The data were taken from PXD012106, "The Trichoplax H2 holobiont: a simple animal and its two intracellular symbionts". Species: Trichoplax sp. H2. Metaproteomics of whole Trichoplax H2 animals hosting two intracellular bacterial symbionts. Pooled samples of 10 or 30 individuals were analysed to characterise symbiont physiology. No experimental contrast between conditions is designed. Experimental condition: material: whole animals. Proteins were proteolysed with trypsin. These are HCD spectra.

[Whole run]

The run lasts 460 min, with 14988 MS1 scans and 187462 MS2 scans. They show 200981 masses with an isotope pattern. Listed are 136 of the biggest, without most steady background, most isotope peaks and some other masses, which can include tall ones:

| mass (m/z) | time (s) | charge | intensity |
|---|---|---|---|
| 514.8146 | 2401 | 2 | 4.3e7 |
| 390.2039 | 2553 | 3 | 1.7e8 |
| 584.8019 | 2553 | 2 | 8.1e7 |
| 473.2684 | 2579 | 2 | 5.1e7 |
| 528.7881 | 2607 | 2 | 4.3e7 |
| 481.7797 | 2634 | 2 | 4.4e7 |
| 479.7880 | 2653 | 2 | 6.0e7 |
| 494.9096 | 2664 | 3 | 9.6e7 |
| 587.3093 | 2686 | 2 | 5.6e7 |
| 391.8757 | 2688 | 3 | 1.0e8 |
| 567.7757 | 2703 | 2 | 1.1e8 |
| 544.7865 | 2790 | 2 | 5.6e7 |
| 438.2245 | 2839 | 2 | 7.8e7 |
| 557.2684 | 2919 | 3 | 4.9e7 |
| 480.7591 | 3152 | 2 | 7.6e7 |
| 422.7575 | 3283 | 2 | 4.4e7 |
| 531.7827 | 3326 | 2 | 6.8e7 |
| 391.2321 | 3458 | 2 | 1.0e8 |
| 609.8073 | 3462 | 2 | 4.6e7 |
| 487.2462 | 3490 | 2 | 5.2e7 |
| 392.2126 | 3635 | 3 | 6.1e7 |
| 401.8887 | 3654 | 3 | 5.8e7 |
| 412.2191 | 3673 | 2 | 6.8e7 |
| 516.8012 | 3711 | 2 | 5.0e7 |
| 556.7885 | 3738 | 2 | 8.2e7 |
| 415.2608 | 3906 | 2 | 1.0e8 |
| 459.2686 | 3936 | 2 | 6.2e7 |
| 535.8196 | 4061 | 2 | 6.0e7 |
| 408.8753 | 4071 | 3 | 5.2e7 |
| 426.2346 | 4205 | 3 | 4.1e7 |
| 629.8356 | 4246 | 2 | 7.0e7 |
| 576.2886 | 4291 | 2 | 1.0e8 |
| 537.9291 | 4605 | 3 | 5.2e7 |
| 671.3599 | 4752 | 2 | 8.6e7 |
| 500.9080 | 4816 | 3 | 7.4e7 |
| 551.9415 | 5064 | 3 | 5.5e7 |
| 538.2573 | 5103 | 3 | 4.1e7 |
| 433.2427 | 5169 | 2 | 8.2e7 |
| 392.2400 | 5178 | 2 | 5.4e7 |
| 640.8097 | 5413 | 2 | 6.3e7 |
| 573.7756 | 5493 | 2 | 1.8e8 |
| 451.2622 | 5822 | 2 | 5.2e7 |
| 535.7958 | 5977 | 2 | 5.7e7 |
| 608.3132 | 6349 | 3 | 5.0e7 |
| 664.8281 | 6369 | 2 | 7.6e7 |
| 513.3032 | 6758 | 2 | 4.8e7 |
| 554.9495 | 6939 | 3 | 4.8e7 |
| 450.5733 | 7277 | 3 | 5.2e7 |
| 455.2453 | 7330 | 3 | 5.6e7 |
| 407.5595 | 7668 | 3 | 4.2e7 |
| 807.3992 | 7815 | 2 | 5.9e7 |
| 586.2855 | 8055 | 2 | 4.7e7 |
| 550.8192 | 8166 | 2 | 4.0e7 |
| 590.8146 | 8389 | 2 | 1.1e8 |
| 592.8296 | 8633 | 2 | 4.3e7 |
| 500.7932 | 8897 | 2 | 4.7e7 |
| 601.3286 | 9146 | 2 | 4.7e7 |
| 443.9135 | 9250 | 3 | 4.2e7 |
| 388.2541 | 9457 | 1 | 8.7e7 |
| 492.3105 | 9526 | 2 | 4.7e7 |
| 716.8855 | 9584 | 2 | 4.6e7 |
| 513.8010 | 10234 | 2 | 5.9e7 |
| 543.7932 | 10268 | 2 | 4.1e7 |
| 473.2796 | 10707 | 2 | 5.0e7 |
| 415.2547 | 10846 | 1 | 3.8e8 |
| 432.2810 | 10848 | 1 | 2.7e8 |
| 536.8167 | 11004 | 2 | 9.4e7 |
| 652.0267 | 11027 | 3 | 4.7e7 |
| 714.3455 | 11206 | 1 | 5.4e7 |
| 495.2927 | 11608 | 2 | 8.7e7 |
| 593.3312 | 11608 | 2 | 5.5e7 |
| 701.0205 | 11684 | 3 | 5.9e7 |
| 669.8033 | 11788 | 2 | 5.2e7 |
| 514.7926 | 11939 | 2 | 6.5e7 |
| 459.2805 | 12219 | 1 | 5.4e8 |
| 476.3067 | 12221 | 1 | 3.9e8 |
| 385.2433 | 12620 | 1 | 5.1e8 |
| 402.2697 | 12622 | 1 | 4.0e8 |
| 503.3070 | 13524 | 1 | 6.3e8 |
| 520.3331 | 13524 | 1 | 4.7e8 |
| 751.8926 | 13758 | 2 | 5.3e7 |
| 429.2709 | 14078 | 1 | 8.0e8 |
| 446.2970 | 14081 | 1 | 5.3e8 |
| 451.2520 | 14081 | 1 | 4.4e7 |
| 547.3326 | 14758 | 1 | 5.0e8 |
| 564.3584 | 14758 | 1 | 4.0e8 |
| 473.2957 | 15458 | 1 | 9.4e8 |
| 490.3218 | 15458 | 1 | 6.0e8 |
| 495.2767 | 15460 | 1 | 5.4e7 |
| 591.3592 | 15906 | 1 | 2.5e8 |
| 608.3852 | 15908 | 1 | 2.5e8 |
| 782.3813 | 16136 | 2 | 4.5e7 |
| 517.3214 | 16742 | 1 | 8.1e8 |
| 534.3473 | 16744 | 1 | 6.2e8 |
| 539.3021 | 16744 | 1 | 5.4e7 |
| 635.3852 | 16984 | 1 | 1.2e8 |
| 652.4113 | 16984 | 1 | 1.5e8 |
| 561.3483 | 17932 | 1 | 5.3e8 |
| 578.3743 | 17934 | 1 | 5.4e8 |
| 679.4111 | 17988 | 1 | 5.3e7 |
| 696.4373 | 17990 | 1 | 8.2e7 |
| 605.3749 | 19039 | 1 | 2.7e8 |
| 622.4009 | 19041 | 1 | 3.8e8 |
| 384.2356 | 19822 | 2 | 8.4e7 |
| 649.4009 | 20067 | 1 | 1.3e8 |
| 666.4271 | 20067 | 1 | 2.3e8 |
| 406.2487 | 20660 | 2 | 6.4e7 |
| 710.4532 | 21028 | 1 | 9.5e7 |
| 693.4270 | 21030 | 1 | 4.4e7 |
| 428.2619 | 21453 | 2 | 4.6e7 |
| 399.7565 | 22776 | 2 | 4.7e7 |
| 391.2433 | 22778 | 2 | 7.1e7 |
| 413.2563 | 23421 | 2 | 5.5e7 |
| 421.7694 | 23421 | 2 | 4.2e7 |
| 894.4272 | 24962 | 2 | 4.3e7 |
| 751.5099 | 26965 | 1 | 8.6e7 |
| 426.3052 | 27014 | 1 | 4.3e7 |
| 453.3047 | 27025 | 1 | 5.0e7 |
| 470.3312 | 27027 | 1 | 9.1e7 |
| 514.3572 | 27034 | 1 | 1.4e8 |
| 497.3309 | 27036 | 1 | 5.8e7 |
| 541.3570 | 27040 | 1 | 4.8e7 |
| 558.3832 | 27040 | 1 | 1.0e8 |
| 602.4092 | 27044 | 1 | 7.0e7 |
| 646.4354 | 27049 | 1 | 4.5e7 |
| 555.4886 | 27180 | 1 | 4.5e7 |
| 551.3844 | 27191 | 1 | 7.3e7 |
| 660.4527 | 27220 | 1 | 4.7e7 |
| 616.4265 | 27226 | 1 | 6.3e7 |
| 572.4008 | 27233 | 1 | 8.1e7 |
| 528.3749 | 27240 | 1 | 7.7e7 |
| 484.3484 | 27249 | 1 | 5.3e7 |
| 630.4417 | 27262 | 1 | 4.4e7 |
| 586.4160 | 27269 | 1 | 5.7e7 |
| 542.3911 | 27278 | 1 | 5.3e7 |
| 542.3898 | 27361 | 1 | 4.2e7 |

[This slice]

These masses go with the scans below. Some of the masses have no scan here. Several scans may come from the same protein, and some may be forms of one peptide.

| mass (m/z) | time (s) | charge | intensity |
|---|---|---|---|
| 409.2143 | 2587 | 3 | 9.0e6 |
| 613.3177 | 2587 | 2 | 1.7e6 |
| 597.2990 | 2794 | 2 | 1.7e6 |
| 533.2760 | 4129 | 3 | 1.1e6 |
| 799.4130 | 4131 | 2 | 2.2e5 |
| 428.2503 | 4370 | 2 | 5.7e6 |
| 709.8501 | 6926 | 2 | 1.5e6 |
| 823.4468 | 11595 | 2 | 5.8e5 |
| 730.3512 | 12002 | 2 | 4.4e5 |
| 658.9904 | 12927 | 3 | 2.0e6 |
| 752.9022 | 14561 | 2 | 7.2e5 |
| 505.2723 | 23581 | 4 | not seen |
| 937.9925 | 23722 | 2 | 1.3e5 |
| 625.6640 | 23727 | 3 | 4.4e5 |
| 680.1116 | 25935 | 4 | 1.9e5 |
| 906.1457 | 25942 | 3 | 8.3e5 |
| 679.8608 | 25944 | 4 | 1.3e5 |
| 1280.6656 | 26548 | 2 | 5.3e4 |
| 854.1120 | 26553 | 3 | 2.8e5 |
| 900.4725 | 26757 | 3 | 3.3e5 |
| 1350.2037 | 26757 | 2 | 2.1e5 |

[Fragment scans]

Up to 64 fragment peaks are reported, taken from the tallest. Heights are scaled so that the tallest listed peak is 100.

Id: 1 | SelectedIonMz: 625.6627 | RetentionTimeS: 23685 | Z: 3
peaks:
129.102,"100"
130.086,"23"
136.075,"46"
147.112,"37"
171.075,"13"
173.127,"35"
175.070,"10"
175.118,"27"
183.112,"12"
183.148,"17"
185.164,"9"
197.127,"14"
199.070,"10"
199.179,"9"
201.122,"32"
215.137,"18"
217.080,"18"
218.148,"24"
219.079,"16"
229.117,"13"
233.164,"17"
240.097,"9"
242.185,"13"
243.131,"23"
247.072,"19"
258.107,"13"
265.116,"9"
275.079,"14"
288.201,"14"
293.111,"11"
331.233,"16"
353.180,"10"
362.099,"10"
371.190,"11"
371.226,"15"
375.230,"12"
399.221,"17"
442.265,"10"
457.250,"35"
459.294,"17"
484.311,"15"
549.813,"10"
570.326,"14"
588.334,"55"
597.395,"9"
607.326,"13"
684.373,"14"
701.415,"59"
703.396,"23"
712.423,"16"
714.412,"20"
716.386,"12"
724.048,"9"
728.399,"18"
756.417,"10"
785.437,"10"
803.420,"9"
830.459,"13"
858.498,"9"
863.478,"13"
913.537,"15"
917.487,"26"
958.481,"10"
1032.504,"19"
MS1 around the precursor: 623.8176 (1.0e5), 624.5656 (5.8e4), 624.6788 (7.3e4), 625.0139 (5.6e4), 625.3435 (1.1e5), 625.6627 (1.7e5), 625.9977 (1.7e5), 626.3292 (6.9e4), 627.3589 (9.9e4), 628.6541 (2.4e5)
Candidate: IKEILDMDSEIEQLAK (confidence 0.99)
Peaks accounted for:
147.11  y1
218.15  y2
331.23  y3
459.29  y4
588.33  y5
701.42  y6
830.46  y7
917.49  y8
1032.50  y9
242.19  b2
371.23  b3
484.31  b4
597.40  b5
712.42  b6
958.48  b8
129.10  y1-H2O
130.09  y1-NH3
201.12  y2-NH3
442.27  y4-NH3
570.33  y5-H2O
353.18  int. IEQ-H2O
362.10  int. DMD
371.19  int. IEQ

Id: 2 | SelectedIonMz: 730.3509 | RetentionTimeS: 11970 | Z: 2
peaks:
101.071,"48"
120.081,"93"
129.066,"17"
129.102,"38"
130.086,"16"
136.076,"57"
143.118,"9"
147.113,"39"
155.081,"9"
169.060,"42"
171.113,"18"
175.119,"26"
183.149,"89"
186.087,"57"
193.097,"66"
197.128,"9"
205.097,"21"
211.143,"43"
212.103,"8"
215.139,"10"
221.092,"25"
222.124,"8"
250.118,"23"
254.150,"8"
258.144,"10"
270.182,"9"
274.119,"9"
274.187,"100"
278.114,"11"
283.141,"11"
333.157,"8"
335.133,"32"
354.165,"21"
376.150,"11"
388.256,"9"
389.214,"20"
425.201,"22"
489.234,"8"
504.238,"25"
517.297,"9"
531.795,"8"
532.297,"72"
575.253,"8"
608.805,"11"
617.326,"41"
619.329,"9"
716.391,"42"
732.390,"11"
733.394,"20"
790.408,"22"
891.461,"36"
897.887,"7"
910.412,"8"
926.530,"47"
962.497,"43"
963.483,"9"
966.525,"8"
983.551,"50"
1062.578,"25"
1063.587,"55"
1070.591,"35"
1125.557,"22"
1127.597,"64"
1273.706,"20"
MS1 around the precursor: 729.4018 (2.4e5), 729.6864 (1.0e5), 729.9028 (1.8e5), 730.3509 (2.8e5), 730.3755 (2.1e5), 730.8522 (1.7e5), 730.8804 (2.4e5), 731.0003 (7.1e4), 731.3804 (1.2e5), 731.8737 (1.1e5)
Candidate: GYNYATC(cam)LEGALK (confidence 0.99)
Peaks accounted for:
147.11  y1
388.26  y4
517.30  y5
790.41  y7
891.46  y8
962.50  y9
1125.56  y10
221.09  b2
335.13  b3
129.10  y1-H2O
130.09  y1-NH3
193.10  a2
136.08  immonium Y

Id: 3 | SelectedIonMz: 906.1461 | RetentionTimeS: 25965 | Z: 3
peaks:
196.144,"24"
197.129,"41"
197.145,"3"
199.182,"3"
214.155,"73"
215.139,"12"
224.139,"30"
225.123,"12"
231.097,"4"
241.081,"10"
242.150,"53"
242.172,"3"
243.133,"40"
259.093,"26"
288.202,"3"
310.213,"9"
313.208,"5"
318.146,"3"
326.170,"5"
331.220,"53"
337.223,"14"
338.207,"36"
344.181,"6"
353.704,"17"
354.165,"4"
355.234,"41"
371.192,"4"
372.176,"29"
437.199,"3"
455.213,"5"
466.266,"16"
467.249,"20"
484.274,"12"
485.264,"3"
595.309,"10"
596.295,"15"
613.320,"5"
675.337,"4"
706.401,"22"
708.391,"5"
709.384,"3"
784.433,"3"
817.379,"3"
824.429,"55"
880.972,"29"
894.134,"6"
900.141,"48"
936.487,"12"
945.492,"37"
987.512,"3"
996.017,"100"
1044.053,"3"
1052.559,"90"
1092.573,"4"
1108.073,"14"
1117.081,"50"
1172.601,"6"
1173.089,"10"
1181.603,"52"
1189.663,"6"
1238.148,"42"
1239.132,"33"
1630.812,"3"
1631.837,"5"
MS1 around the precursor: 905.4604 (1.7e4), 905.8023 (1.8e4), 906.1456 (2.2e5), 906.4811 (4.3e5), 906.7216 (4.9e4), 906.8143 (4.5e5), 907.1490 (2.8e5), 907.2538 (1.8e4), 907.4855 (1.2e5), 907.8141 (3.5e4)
Candidate: QLLEELTELPVMVELASDFLDRR (confidence 0.99)
Peaks accounted for:
331.22  y2
706.40  y5
353.70  y5²⁺
1092.57  y9
824.43  y14²⁺
880.97  y15²⁺
945.49  y16²⁺
996.02  y17²⁺
1052.56  y18²⁺
1117.08  y19²⁺
1181.60  y20²⁺
1238.15  y21²⁺
242.15  b2
355.23  b3
484.27  b4
613.32  b5
313.21  y2-H2O
1630.81  y14-NH3
936.49  y16-H2O²⁺
987.51  y17-NH3²⁺
1044.05  y18-NH3²⁺
1108.07  y19-H2O²⁺
1172.60  y20-H2O²⁺
1173.09  y20-NH3²⁺
224.14  b2-H2O
225.12  b2-NH3
337.22  b3-H2O
338.21  b3-NH3
466.27  b4-H2O
467.25  b4-NH3
595.31  b5-H2O
596.30  b5-NH3
708.39  b6-H2O
709.38  b6-NH3
214.16  a2
900.14  parent-H2O³⁺
197.13  int. PV
215.14  int. LT
231.10  int. TE
241.08  int. EE-H2O
243.13  int. LE
259.09  int. EE
310.21  int. LPV
326.17  int. ELT-H2O
344.18  int. ELT
354.17  int. LEE-H2O
372.18  int. LEE
485.26  int. LLEE

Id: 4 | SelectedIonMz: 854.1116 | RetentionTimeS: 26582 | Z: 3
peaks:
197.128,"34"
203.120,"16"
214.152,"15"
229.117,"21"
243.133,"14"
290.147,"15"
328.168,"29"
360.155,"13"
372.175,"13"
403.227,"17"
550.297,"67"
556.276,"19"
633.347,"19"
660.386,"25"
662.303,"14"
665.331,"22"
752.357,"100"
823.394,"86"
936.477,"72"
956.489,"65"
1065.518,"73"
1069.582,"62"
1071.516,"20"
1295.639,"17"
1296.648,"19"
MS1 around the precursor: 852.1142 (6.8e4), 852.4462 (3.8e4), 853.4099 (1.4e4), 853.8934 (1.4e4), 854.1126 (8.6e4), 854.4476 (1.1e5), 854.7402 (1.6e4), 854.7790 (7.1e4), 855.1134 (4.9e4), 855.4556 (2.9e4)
Candidate: QLLEELTELPVMVELASDFLDR (confidence 0.99)
Peaks accounted for:
290.15  y2
403.23  y3
550.30  y4
665.33  y5
752.36  y6
823.39  y7
936.48  y8
1065.52  y9
1295.64  y11
956.49  b8
1069.58  b9
214.15  a2
197.13  int. PV
229.12  int. VE
243.13  int. LE
328.17  int. PVM
372.18  int. LEE
556.28  int. PVMVE
1296.65  y11 isotope

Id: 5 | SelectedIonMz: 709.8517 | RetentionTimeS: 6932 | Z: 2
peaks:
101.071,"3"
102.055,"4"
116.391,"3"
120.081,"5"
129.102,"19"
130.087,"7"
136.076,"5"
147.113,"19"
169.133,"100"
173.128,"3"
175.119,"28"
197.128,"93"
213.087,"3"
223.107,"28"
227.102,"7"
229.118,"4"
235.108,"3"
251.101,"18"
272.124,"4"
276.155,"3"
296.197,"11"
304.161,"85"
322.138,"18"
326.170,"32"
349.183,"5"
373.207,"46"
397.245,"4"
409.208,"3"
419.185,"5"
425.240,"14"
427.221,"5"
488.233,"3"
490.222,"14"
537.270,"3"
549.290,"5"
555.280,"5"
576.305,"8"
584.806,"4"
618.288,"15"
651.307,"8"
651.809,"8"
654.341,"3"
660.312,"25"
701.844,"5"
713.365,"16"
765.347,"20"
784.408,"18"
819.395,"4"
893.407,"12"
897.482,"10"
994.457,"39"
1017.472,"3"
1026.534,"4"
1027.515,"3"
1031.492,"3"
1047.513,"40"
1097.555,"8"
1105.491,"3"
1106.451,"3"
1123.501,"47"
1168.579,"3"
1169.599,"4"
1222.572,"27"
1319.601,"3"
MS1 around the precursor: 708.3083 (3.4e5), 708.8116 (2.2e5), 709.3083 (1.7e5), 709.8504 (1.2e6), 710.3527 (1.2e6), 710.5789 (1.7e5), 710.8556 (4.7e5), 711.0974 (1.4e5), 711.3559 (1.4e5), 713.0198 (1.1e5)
Candidate: VPVETQFQADER (confidence 0.99)
Peaks accounted for:
175.12  y1
304.16  y2
419.19  y3
490.22  y4
618.29  y5
765.35  y6
893.41  y7
994.46  y8
1123.50  y9
1222.57  y10
1319.60  y11
660.31  y11²⁺
197.13  b2
296.20  b3
425.24  b4
654.34  b6
1105.49  y9-H2O
651.31  y11-H2O²⁺
651.81  y11-NH3²⁺
169.13  a2
397.25  a4
229.12  int. VE
326.17  int. PVE
427.22  int. PVET
555.28  int. PVETQ
101.07  immonium Q
102.06  immonium E
120.08  immonium F
Probable second peptide in the scan: SYAAEIAHNISSR, charge 2, m/z 709.85; its peaks: b2 251.10, b3 322.14, y3 349.18, y5 576.31, y6 713.37, y7 784.41, y9 1026.53

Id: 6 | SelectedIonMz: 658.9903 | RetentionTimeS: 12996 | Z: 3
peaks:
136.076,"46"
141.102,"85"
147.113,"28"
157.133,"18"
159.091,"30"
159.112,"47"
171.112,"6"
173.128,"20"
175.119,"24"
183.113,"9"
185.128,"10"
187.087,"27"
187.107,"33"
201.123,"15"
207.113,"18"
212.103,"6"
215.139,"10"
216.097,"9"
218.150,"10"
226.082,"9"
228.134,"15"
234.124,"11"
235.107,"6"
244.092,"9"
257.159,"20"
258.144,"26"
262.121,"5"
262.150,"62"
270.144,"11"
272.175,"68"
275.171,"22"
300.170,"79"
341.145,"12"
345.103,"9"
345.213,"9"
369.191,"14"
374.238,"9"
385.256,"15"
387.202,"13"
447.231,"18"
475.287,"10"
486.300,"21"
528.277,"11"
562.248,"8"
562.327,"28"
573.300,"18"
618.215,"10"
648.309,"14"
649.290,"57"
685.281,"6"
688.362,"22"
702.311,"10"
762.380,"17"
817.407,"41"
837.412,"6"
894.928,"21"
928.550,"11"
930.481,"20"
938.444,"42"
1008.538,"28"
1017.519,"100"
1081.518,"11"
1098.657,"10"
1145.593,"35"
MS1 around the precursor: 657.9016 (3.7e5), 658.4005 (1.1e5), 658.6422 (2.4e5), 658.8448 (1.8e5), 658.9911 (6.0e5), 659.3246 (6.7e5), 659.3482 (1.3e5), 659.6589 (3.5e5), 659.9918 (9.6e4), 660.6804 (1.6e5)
Candidate: no confident match
A peptide near this m/z would explain some peaks: LWSLESDTPIR, charge 2, m/z 658.85; its peaks: y1 175.12, b2 300.17, y3 385.26, b3 387.20, y4 486.30, y6 688.36, y7 817.41, y9 1017.52

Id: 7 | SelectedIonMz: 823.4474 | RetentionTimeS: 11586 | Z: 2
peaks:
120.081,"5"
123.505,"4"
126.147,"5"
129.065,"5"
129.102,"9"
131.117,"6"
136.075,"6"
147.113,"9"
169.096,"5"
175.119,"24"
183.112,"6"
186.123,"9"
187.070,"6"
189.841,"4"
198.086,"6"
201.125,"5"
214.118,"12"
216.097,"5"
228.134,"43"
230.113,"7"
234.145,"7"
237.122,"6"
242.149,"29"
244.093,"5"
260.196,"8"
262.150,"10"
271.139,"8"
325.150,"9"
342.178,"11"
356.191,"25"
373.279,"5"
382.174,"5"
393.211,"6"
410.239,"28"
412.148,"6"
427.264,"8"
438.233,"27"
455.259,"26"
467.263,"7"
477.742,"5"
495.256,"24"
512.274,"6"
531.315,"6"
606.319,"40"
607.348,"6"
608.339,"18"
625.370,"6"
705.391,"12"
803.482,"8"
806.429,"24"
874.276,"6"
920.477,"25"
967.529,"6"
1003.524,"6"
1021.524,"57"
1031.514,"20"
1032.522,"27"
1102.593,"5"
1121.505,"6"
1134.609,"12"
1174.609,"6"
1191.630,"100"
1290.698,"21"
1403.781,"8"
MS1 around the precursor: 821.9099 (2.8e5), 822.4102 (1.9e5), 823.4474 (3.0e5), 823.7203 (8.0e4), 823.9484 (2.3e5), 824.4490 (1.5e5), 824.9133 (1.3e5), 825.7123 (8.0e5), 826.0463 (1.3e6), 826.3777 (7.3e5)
Candidate: GALNVGITNTVGSSISR (confidence 0.99)
Peaks accounted for:
175.12  y1
262.15  y2
606.32  y6
705.39  y7
806.43  y8
920.48  y9
1021.52  y10
1134.61  y11
1191.63  y12
1290.70  y13
129.07  b2
242.15  b3
356.19  b4
455.26  b5
625.37  b7
1174.61  y12-NH3
438.23  b5-NH3
495.26  b6-NH3
607.35  b7-H2O
608.34  b7-NH3
427.26  a5
186.12  int. NV-CO
198.09  int. TN-H2O
214.12  int. NV
216.10  int. TN
228.13  int. LN
271.14  int. NVG

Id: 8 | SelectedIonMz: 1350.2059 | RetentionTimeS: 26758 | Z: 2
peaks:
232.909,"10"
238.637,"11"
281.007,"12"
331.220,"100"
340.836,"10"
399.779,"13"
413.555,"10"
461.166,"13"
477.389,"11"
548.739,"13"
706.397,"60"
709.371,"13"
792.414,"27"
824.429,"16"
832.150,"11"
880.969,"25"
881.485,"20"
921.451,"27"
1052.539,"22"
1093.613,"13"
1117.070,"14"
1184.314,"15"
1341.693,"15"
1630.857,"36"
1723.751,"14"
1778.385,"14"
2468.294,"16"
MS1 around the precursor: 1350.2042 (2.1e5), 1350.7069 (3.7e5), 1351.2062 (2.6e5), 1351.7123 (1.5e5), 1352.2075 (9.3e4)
Relative to scan 3, this peptide measures about 17.02 Da lighter. The peaks in common include scan 3's y2, y5, y14²⁺, y15²⁺ and y19²⁺.
Candidate: (pyro)-QLLEELTELPVMVELASDFLDRR (confidence 0.90)
Peaks accounted for:
331.22  y2
706.40  y5
824.43  y14²⁺
880.97  y15²⁺
1117.07  y19²⁺
709.37  b6
1052.54  b9
1630.86  y14-NH3
792.41  b7-H2O
921.45  b8-H2O
1341.69  parent-NH3²⁺

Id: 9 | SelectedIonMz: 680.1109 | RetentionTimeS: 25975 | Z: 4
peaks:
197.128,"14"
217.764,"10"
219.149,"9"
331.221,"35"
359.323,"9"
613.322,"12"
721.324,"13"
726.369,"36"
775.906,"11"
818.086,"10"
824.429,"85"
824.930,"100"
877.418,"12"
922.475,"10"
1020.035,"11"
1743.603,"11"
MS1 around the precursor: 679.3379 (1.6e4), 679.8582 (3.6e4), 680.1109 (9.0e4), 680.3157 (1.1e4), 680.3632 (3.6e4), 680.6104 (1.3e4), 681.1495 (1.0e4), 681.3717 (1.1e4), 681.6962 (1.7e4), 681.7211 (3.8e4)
Candidate: QLLEELTELPVMVELASDFLDRR selected as M+1 (confidence 0.60)
Peaks accounted for:
331.22  y2
726.37  y12²⁺
775.91  y13²⁺
824.43  y14²⁺
613.32  b5
197.13  int. PV
824.93  y14²⁺ isotope

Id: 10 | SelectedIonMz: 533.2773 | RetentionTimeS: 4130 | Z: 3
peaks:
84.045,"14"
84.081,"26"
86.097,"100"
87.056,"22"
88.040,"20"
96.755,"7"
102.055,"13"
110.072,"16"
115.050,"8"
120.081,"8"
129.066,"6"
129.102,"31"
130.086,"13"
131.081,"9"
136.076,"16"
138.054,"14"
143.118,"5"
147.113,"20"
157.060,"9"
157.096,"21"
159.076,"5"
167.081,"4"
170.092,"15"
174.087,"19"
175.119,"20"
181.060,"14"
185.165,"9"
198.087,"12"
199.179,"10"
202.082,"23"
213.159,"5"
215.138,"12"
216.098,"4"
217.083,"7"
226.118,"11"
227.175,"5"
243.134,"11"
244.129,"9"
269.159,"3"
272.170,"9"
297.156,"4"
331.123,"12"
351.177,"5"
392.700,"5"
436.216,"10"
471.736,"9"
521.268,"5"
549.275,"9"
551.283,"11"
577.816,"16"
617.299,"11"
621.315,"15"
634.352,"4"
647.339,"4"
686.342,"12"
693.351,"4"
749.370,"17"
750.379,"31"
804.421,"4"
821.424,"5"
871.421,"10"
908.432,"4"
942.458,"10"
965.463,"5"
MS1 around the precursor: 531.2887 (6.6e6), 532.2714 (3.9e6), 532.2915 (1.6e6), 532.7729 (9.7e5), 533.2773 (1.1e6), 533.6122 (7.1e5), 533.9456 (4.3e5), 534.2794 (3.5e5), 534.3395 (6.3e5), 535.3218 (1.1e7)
Candidate: NSEIIVASHNEGTVK (confidence 0.99)
Peaks accounted for:
147.11  y1
647.34  y6
392.70  y7²⁺
871.42  y8
436.22  y8²⁺
942.46  y9
471.74  y9²⁺
521.27  y10²⁺
577.82  y11²⁺
634.35  y12²⁺
202.08  b2
331.12  b3
129.10  y1-H2O
130.09  y1-NH3
617.30  b12-H2O²⁺
87.06  a1
174.09  a2
84.05  immonium E-H2O
84.08  immonium K-NH3
86.10  immonium L/I
102.06  immonium E
110.07  immonium H

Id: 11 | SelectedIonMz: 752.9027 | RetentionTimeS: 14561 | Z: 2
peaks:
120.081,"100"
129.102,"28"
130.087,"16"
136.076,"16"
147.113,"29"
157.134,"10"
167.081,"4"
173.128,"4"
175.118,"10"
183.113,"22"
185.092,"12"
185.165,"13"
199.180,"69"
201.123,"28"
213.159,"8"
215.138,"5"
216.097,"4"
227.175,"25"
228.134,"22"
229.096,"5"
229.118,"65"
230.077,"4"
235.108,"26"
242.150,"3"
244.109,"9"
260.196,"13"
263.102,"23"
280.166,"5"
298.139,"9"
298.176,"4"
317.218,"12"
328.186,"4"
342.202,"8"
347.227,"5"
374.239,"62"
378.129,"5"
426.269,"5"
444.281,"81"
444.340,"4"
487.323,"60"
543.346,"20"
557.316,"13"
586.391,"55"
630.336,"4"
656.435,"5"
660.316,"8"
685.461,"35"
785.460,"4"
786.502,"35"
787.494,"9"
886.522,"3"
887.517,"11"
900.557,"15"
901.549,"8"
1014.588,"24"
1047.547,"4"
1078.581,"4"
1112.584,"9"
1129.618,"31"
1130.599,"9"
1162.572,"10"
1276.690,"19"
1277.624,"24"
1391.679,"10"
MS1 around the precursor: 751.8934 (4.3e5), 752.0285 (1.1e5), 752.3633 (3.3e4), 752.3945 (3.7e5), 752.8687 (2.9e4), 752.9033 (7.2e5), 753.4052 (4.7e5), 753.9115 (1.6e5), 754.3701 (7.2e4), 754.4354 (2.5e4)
Candidate: IDFDNNTVVLGGIK (confidence 0.99)
Peaks accounted for:
147.11  y1
260.20  y2
317.22  y3
374.24  y4
487.32  y5
586.39  y6
685.46  y7
786.50  y8
900.56  y9
1014.59  y10
1129.62  y11
1276.69  y12
229.12  b2
129.10  y1-H2O
130.09  y1-NH3
1112.58  y11-NH3
630.34  y12-NH3²⁺
201.12  a2
185.17  int. VL-CO
213.16  int. VL
216.10  int. NT
228.13  int. LGG
230.08  int. DN
235.11  int. DF-CO
263.10  int. DF
378.13  int. DFD
120.08  immonium F

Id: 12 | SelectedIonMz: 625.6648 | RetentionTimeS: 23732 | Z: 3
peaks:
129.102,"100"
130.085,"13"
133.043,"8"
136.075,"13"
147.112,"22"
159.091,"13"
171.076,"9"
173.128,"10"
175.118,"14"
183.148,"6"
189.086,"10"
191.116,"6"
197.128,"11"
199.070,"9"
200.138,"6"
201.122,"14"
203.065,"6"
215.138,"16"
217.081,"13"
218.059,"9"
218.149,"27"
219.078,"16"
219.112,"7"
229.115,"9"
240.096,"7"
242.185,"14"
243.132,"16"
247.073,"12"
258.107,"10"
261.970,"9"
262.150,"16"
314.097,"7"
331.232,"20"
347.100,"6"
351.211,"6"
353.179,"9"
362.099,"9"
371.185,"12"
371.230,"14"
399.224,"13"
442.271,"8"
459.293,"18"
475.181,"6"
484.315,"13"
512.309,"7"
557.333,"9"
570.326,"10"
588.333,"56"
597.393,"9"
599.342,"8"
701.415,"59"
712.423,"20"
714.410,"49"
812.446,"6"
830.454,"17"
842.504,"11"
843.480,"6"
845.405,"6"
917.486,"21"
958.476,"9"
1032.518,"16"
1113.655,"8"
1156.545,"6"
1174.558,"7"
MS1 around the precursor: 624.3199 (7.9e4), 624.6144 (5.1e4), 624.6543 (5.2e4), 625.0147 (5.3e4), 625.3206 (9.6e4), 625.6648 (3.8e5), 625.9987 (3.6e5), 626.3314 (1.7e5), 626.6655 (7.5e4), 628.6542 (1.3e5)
The same precursor as scan 1. Recurring here: that scan's y2, y3, y4, y5, y6, y7, y8 and y9.
Candidate: IKEILDMDSEIEQLAK (confidence 0.99)
Peaks accounted for:
147.11  y1
218.15  y2
331.23  y3
459.29  y4
588.33  y5
701.42  y6
351.21  y6²⁺
830.45  y7
917.49  y8
1032.52  y9
242.19  b2
371.23  b3
484.32  b4
597.39  b5
712.42  b6
958.48  b8
1174.56  b10
129.10  y1-H2O
130.09  y1-NH3
200.14  y2-H2O
201.12  y2-NH3
570.33  y5-H2O
812.45  y7-H2O
1156.55  b10-H2O
189.09  int. SE-CO
199.07  int. SE-H2O
203.07  int. DS
215.14  int. EI-CO
217.08  int. SE
219.08  int. DM-CO
229.12  int. LD
240.10  int. EQ-H2O
243.13  int. EI
247.07  int. DM
258.11  int. EQ
362.10  int. DMD
475.18  int. LDMD

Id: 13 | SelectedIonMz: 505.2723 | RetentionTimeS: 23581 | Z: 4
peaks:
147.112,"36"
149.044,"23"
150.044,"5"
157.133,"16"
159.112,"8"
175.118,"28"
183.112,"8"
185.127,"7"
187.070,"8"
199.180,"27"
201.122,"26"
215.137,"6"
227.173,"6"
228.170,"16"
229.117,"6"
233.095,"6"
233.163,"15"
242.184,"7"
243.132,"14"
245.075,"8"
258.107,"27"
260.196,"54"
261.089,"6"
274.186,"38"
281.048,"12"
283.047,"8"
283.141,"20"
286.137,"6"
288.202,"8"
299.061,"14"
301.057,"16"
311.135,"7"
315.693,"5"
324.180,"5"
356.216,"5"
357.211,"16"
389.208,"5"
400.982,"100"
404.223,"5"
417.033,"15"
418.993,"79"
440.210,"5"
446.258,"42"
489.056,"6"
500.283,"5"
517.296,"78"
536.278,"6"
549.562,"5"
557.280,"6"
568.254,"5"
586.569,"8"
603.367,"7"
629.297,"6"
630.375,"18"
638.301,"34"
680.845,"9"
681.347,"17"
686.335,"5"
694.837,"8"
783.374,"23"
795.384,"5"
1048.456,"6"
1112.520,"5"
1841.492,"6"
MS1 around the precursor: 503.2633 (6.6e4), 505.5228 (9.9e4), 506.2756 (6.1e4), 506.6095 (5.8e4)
Candidate: VKEITYMHSEGILAGELK (confidence 0.90)
Peaks accounted for:
147.11  y1
260.20  y2
446.26  y4
517.30  y5
630.38  y6
315.69  y6²⁺
228.17  b2
357.21  b3
638.30  b11²⁺
694.84  b12²⁺
242.18  y2-H2O
629.30  b11-H2O²⁺
686.34  b12-NH3²⁺
258.11  int. AGE

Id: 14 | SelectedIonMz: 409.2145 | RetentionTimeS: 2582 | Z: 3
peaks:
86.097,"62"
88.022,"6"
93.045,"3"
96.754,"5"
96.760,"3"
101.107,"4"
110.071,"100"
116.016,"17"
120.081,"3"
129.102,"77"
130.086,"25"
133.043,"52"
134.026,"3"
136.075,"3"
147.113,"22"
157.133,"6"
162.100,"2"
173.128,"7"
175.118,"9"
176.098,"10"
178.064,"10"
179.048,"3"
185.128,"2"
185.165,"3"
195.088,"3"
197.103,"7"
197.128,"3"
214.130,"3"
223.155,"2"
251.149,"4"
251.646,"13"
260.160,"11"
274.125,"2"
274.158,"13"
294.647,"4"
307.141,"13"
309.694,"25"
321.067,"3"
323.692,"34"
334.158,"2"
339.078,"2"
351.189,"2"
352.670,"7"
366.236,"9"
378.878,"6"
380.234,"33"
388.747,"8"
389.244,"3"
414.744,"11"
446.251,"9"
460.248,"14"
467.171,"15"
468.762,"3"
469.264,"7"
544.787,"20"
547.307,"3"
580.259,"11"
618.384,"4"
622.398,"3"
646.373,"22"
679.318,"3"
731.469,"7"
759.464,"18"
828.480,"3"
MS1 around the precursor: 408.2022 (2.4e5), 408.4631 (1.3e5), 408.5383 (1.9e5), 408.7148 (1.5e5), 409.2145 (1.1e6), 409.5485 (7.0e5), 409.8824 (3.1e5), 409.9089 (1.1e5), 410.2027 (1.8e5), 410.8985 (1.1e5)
Candidate: HGRPVVIC(cam)C(cam)K (confidence 0.99)
Peaks accounted for:
147.11  y1
307.14  y2
467.17  y3
580.26  y4
679.32  y5
544.79  y9²⁺
195.09  b2
351.19  b3
176.10  b3²⁺
547.31  b5
274.16  b5²⁺
646.37  b6
323.69  b6²⁺
759.46  b7
380.23  b7²⁺
460.25  b8²⁺
129.10  y1-H2O
130.09  y1-NH3
334.16  b3-NH3
618.38  a6
731.47  a7
197.13  int. PV
214.13  int. GR
321.07  int. C(cam)C(cam)
86.10  immonium L/I
101.11  immonium K
110.07  immonium H
133.04  immonium C(cam)

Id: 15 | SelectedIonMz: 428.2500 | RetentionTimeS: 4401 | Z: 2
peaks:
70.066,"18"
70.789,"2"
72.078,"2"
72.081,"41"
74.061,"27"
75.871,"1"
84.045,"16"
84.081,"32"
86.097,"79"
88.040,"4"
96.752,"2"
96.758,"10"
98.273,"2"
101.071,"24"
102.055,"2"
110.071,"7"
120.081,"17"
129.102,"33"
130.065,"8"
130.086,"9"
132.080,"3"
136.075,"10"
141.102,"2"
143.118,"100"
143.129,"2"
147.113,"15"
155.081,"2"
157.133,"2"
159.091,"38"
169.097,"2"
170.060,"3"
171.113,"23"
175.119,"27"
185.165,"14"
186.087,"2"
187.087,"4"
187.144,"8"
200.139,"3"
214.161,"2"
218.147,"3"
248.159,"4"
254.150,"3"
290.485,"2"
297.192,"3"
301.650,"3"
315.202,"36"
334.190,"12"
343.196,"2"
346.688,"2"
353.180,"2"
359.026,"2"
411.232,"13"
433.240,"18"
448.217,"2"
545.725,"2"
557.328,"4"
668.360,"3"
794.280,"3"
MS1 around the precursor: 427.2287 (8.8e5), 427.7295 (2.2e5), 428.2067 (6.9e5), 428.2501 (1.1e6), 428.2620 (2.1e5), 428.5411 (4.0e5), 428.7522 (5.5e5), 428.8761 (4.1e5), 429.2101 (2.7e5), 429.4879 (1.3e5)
Candidate: GLQELPAK (confidence 0.75)
Peaks accounted for:
147.11  y1
218.15  y2
315.20  y3
557.33  y5
343.20  y6²⁺
171.11  b2
129.10  y1-H2O
130.09  y1-NH3
200.14  y2-H2O
297.19  y3-H2O
668.36  y6-NH3
334.19  y6-H2O²⁺
143.12  a2
141.10  int. PA-CO
169.10  int. PA
70.07  immonium P
84.05  immonium E-H2O
84.08  immonium K-NH3
86.10  immonium L/I
101.07  immonium Q
102.06  immonium E

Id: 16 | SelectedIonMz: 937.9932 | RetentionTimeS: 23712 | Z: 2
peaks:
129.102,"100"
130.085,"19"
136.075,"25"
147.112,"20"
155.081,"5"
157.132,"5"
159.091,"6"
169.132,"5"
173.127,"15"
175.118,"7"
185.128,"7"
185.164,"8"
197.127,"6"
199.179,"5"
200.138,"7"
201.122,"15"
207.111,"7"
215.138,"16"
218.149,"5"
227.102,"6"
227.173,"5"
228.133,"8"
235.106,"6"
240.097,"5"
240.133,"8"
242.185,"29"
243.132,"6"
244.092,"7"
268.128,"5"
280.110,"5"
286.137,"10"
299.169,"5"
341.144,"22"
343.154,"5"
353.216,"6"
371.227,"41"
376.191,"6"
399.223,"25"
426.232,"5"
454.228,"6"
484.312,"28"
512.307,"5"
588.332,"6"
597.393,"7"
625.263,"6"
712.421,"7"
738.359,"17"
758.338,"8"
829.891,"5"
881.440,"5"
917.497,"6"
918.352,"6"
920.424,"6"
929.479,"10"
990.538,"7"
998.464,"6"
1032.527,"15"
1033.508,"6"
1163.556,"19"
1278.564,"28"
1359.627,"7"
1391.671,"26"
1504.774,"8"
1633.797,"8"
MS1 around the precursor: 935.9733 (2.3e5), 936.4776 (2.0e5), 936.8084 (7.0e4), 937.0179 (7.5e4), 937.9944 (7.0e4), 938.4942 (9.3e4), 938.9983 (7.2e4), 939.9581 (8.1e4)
The same neutral mass as scan 12, in a different charge state and at about the same time. The peaks in common include scan 12's b4, b5, b6, y1, y2, y5, y8 and y9.
Candidate: IKEILDMDSEIEQLAK (confidence 0.99)
Peaks accounted for:
147.11  y1
218.15  y2
588.33  y5
917.50  y8
1032.53  y9
1163.56  y10
1278.56  y11
1391.67  y12
1504.77  y13
1633.80  y14
881.44  y15²⁺
242.19  b2
371.23  b3
484.31  b4
597.39  b5
712.42  b6
129.10  y1-H2O
130.09  y1-NH3
200.14  y2-H2O
201.12  y2-NH3
353.22  b3-H2O
929.48  parent-NH3²⁺
157.13  int. LA-CO
185.13  int. LA
199.18  int. IL-CO
215.14  int. EI-CO
227.17  int. IL
243.13  int. EI

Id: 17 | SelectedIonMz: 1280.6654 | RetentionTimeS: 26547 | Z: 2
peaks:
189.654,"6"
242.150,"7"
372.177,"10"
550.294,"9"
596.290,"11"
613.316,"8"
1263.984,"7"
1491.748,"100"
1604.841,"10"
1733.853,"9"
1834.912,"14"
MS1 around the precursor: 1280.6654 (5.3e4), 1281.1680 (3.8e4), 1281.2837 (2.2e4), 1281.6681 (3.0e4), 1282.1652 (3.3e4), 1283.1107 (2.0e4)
Against scan 3, this peptide measures about 156.10 Da lighter. Shared peaks include that scan's b2 and b5. Shifted by that mass: scan 3's y5 to 550.29 (y4 here).
Candidate: QLLEELTELPVMVELASDFLDR (confidence 0.90)
Peaks accounted for:
550.29  y4
1491.75  y13
1604.84  y14
1733.85  y15
1834.91  y16
242.15  b2
613.32  b5
596.29  b5-NH3
372.18  int. LEE

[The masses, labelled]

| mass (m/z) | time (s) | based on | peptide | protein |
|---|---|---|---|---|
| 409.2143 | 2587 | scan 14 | HGRPVVIC(cam)C(cam)K | glutamine--fructose-6-phosphate transaminase (isomerizing) (B3RLP7) |
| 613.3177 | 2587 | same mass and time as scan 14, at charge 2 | HGRPVVIC(cam)C(cam)K | glutamine--fructose-6-phosphate transaminase (isomerizing) (B3RLP7) |
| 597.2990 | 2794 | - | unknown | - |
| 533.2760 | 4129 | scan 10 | NSEIIVASHNEGTVK | Proline dehydrogenase (B3S1L1) |
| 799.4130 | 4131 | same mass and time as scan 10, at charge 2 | NSEIIVASHNEGTVK | Proline dehydrogenase (B3S1L1) |
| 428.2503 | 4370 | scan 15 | GLQELPAK (uncertain) | glutamine--fructose-6-phosphate transaminase (isomerizing) (B3RLP7), if the peptide is right |
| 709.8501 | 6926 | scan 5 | VPVETQFQADER | Proline dehydrogenase (B3S1L1) |
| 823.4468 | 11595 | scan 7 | GALNVGITNTVGSSISR | glutamine--fructose-6-phosphate transaminase (isomerizing) (B3RLP7) |
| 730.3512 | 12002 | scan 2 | GYNYATC(cam)LEGALK | glutamine--fructose-6-phosphate transaminase (isomerizing) (B3RLP7) |
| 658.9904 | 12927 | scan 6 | unknown | - |
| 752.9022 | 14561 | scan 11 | IDFDNNTVVLGGIK | glutamine--fructose-6-phosphate transaminase (isomerizing) (B3RLP7) |
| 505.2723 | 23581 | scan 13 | VKEITYMHSEGILAGELK | glutamine--fructose-6-phosphate transaminase (isomerizing) (B3RLP7) |
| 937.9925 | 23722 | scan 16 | IKEILDMDSEIEQLAK | glutamine--fructose-6-phosphate transaminase (isomerizing) (B3RLP7) |
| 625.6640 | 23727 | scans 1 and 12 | IKEILDMDSEIEQLAK | glutamine--fructose-6-phosphate transaminase (isomerizing) (B3RLP7) |
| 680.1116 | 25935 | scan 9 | QLLEELTELPVMVELASDFLDRR selected as M+1 (uncertain) | glutamine--fructose-6-phosphate transaminase (isomerizing) (B3RLP7), if the peptide is right |
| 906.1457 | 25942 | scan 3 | QLLEELTELPVMVELASDFLDRR | glutamine--fructose-6-phosphate transaminase (isomerizing) (B3RLP7) |
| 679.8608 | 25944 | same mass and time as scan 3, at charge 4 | QLLEELTELPVMVELASDFLDRR | glutamine--fructose-6-phosphate transaminase (isomerizing) (B3RLP7) |
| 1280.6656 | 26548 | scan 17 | QLLEELTELPVMVELASDFLDR | glutamine--fructose-6-phosphate transaminase (isomerizing) (B3RLP7) |
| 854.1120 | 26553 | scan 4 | QLLEELTELPVMVELASDFLDR | glutamine--fructose-6-phosphate transaminase (isomerizing) (B3RLP7) |
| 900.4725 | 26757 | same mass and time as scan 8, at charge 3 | (pyro)-QLLEELTELPVMVELASDFLDRR | glutamine--fructose-6-phosphate transaminase (isomerizing) (B3RLP7) |
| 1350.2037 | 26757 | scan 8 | (pyro)-QLLEELTELPVMVELASDFLDRR | glutamine--fructose-6-phosphate transaminase (isomerizing) (B3RLP7) |

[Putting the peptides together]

- Scans 1, 2, 3, 4, 7, 8, 11, 12, 13, 14, 16 and 17: 8 peptides of glutamine--fructose-6-phosphate transaminase (isomerizing) (TRIADDRAFT_49689, B3RLP7, Trichoplax adhaerens). These scans cover residues 339-352, 381-403, 435-451, 512-527, 541-571 and 608-617 of its 676 residues. Scans 9 and 15 may belong here too.
- Scans 5 and 10: 2 peptides of Proline dehydrogenase (TRIADDRAFT_1010, B3S1L1, Trichoplax adhaerens). These scans cover residues 129-140 and 435-449 of its 537 residues.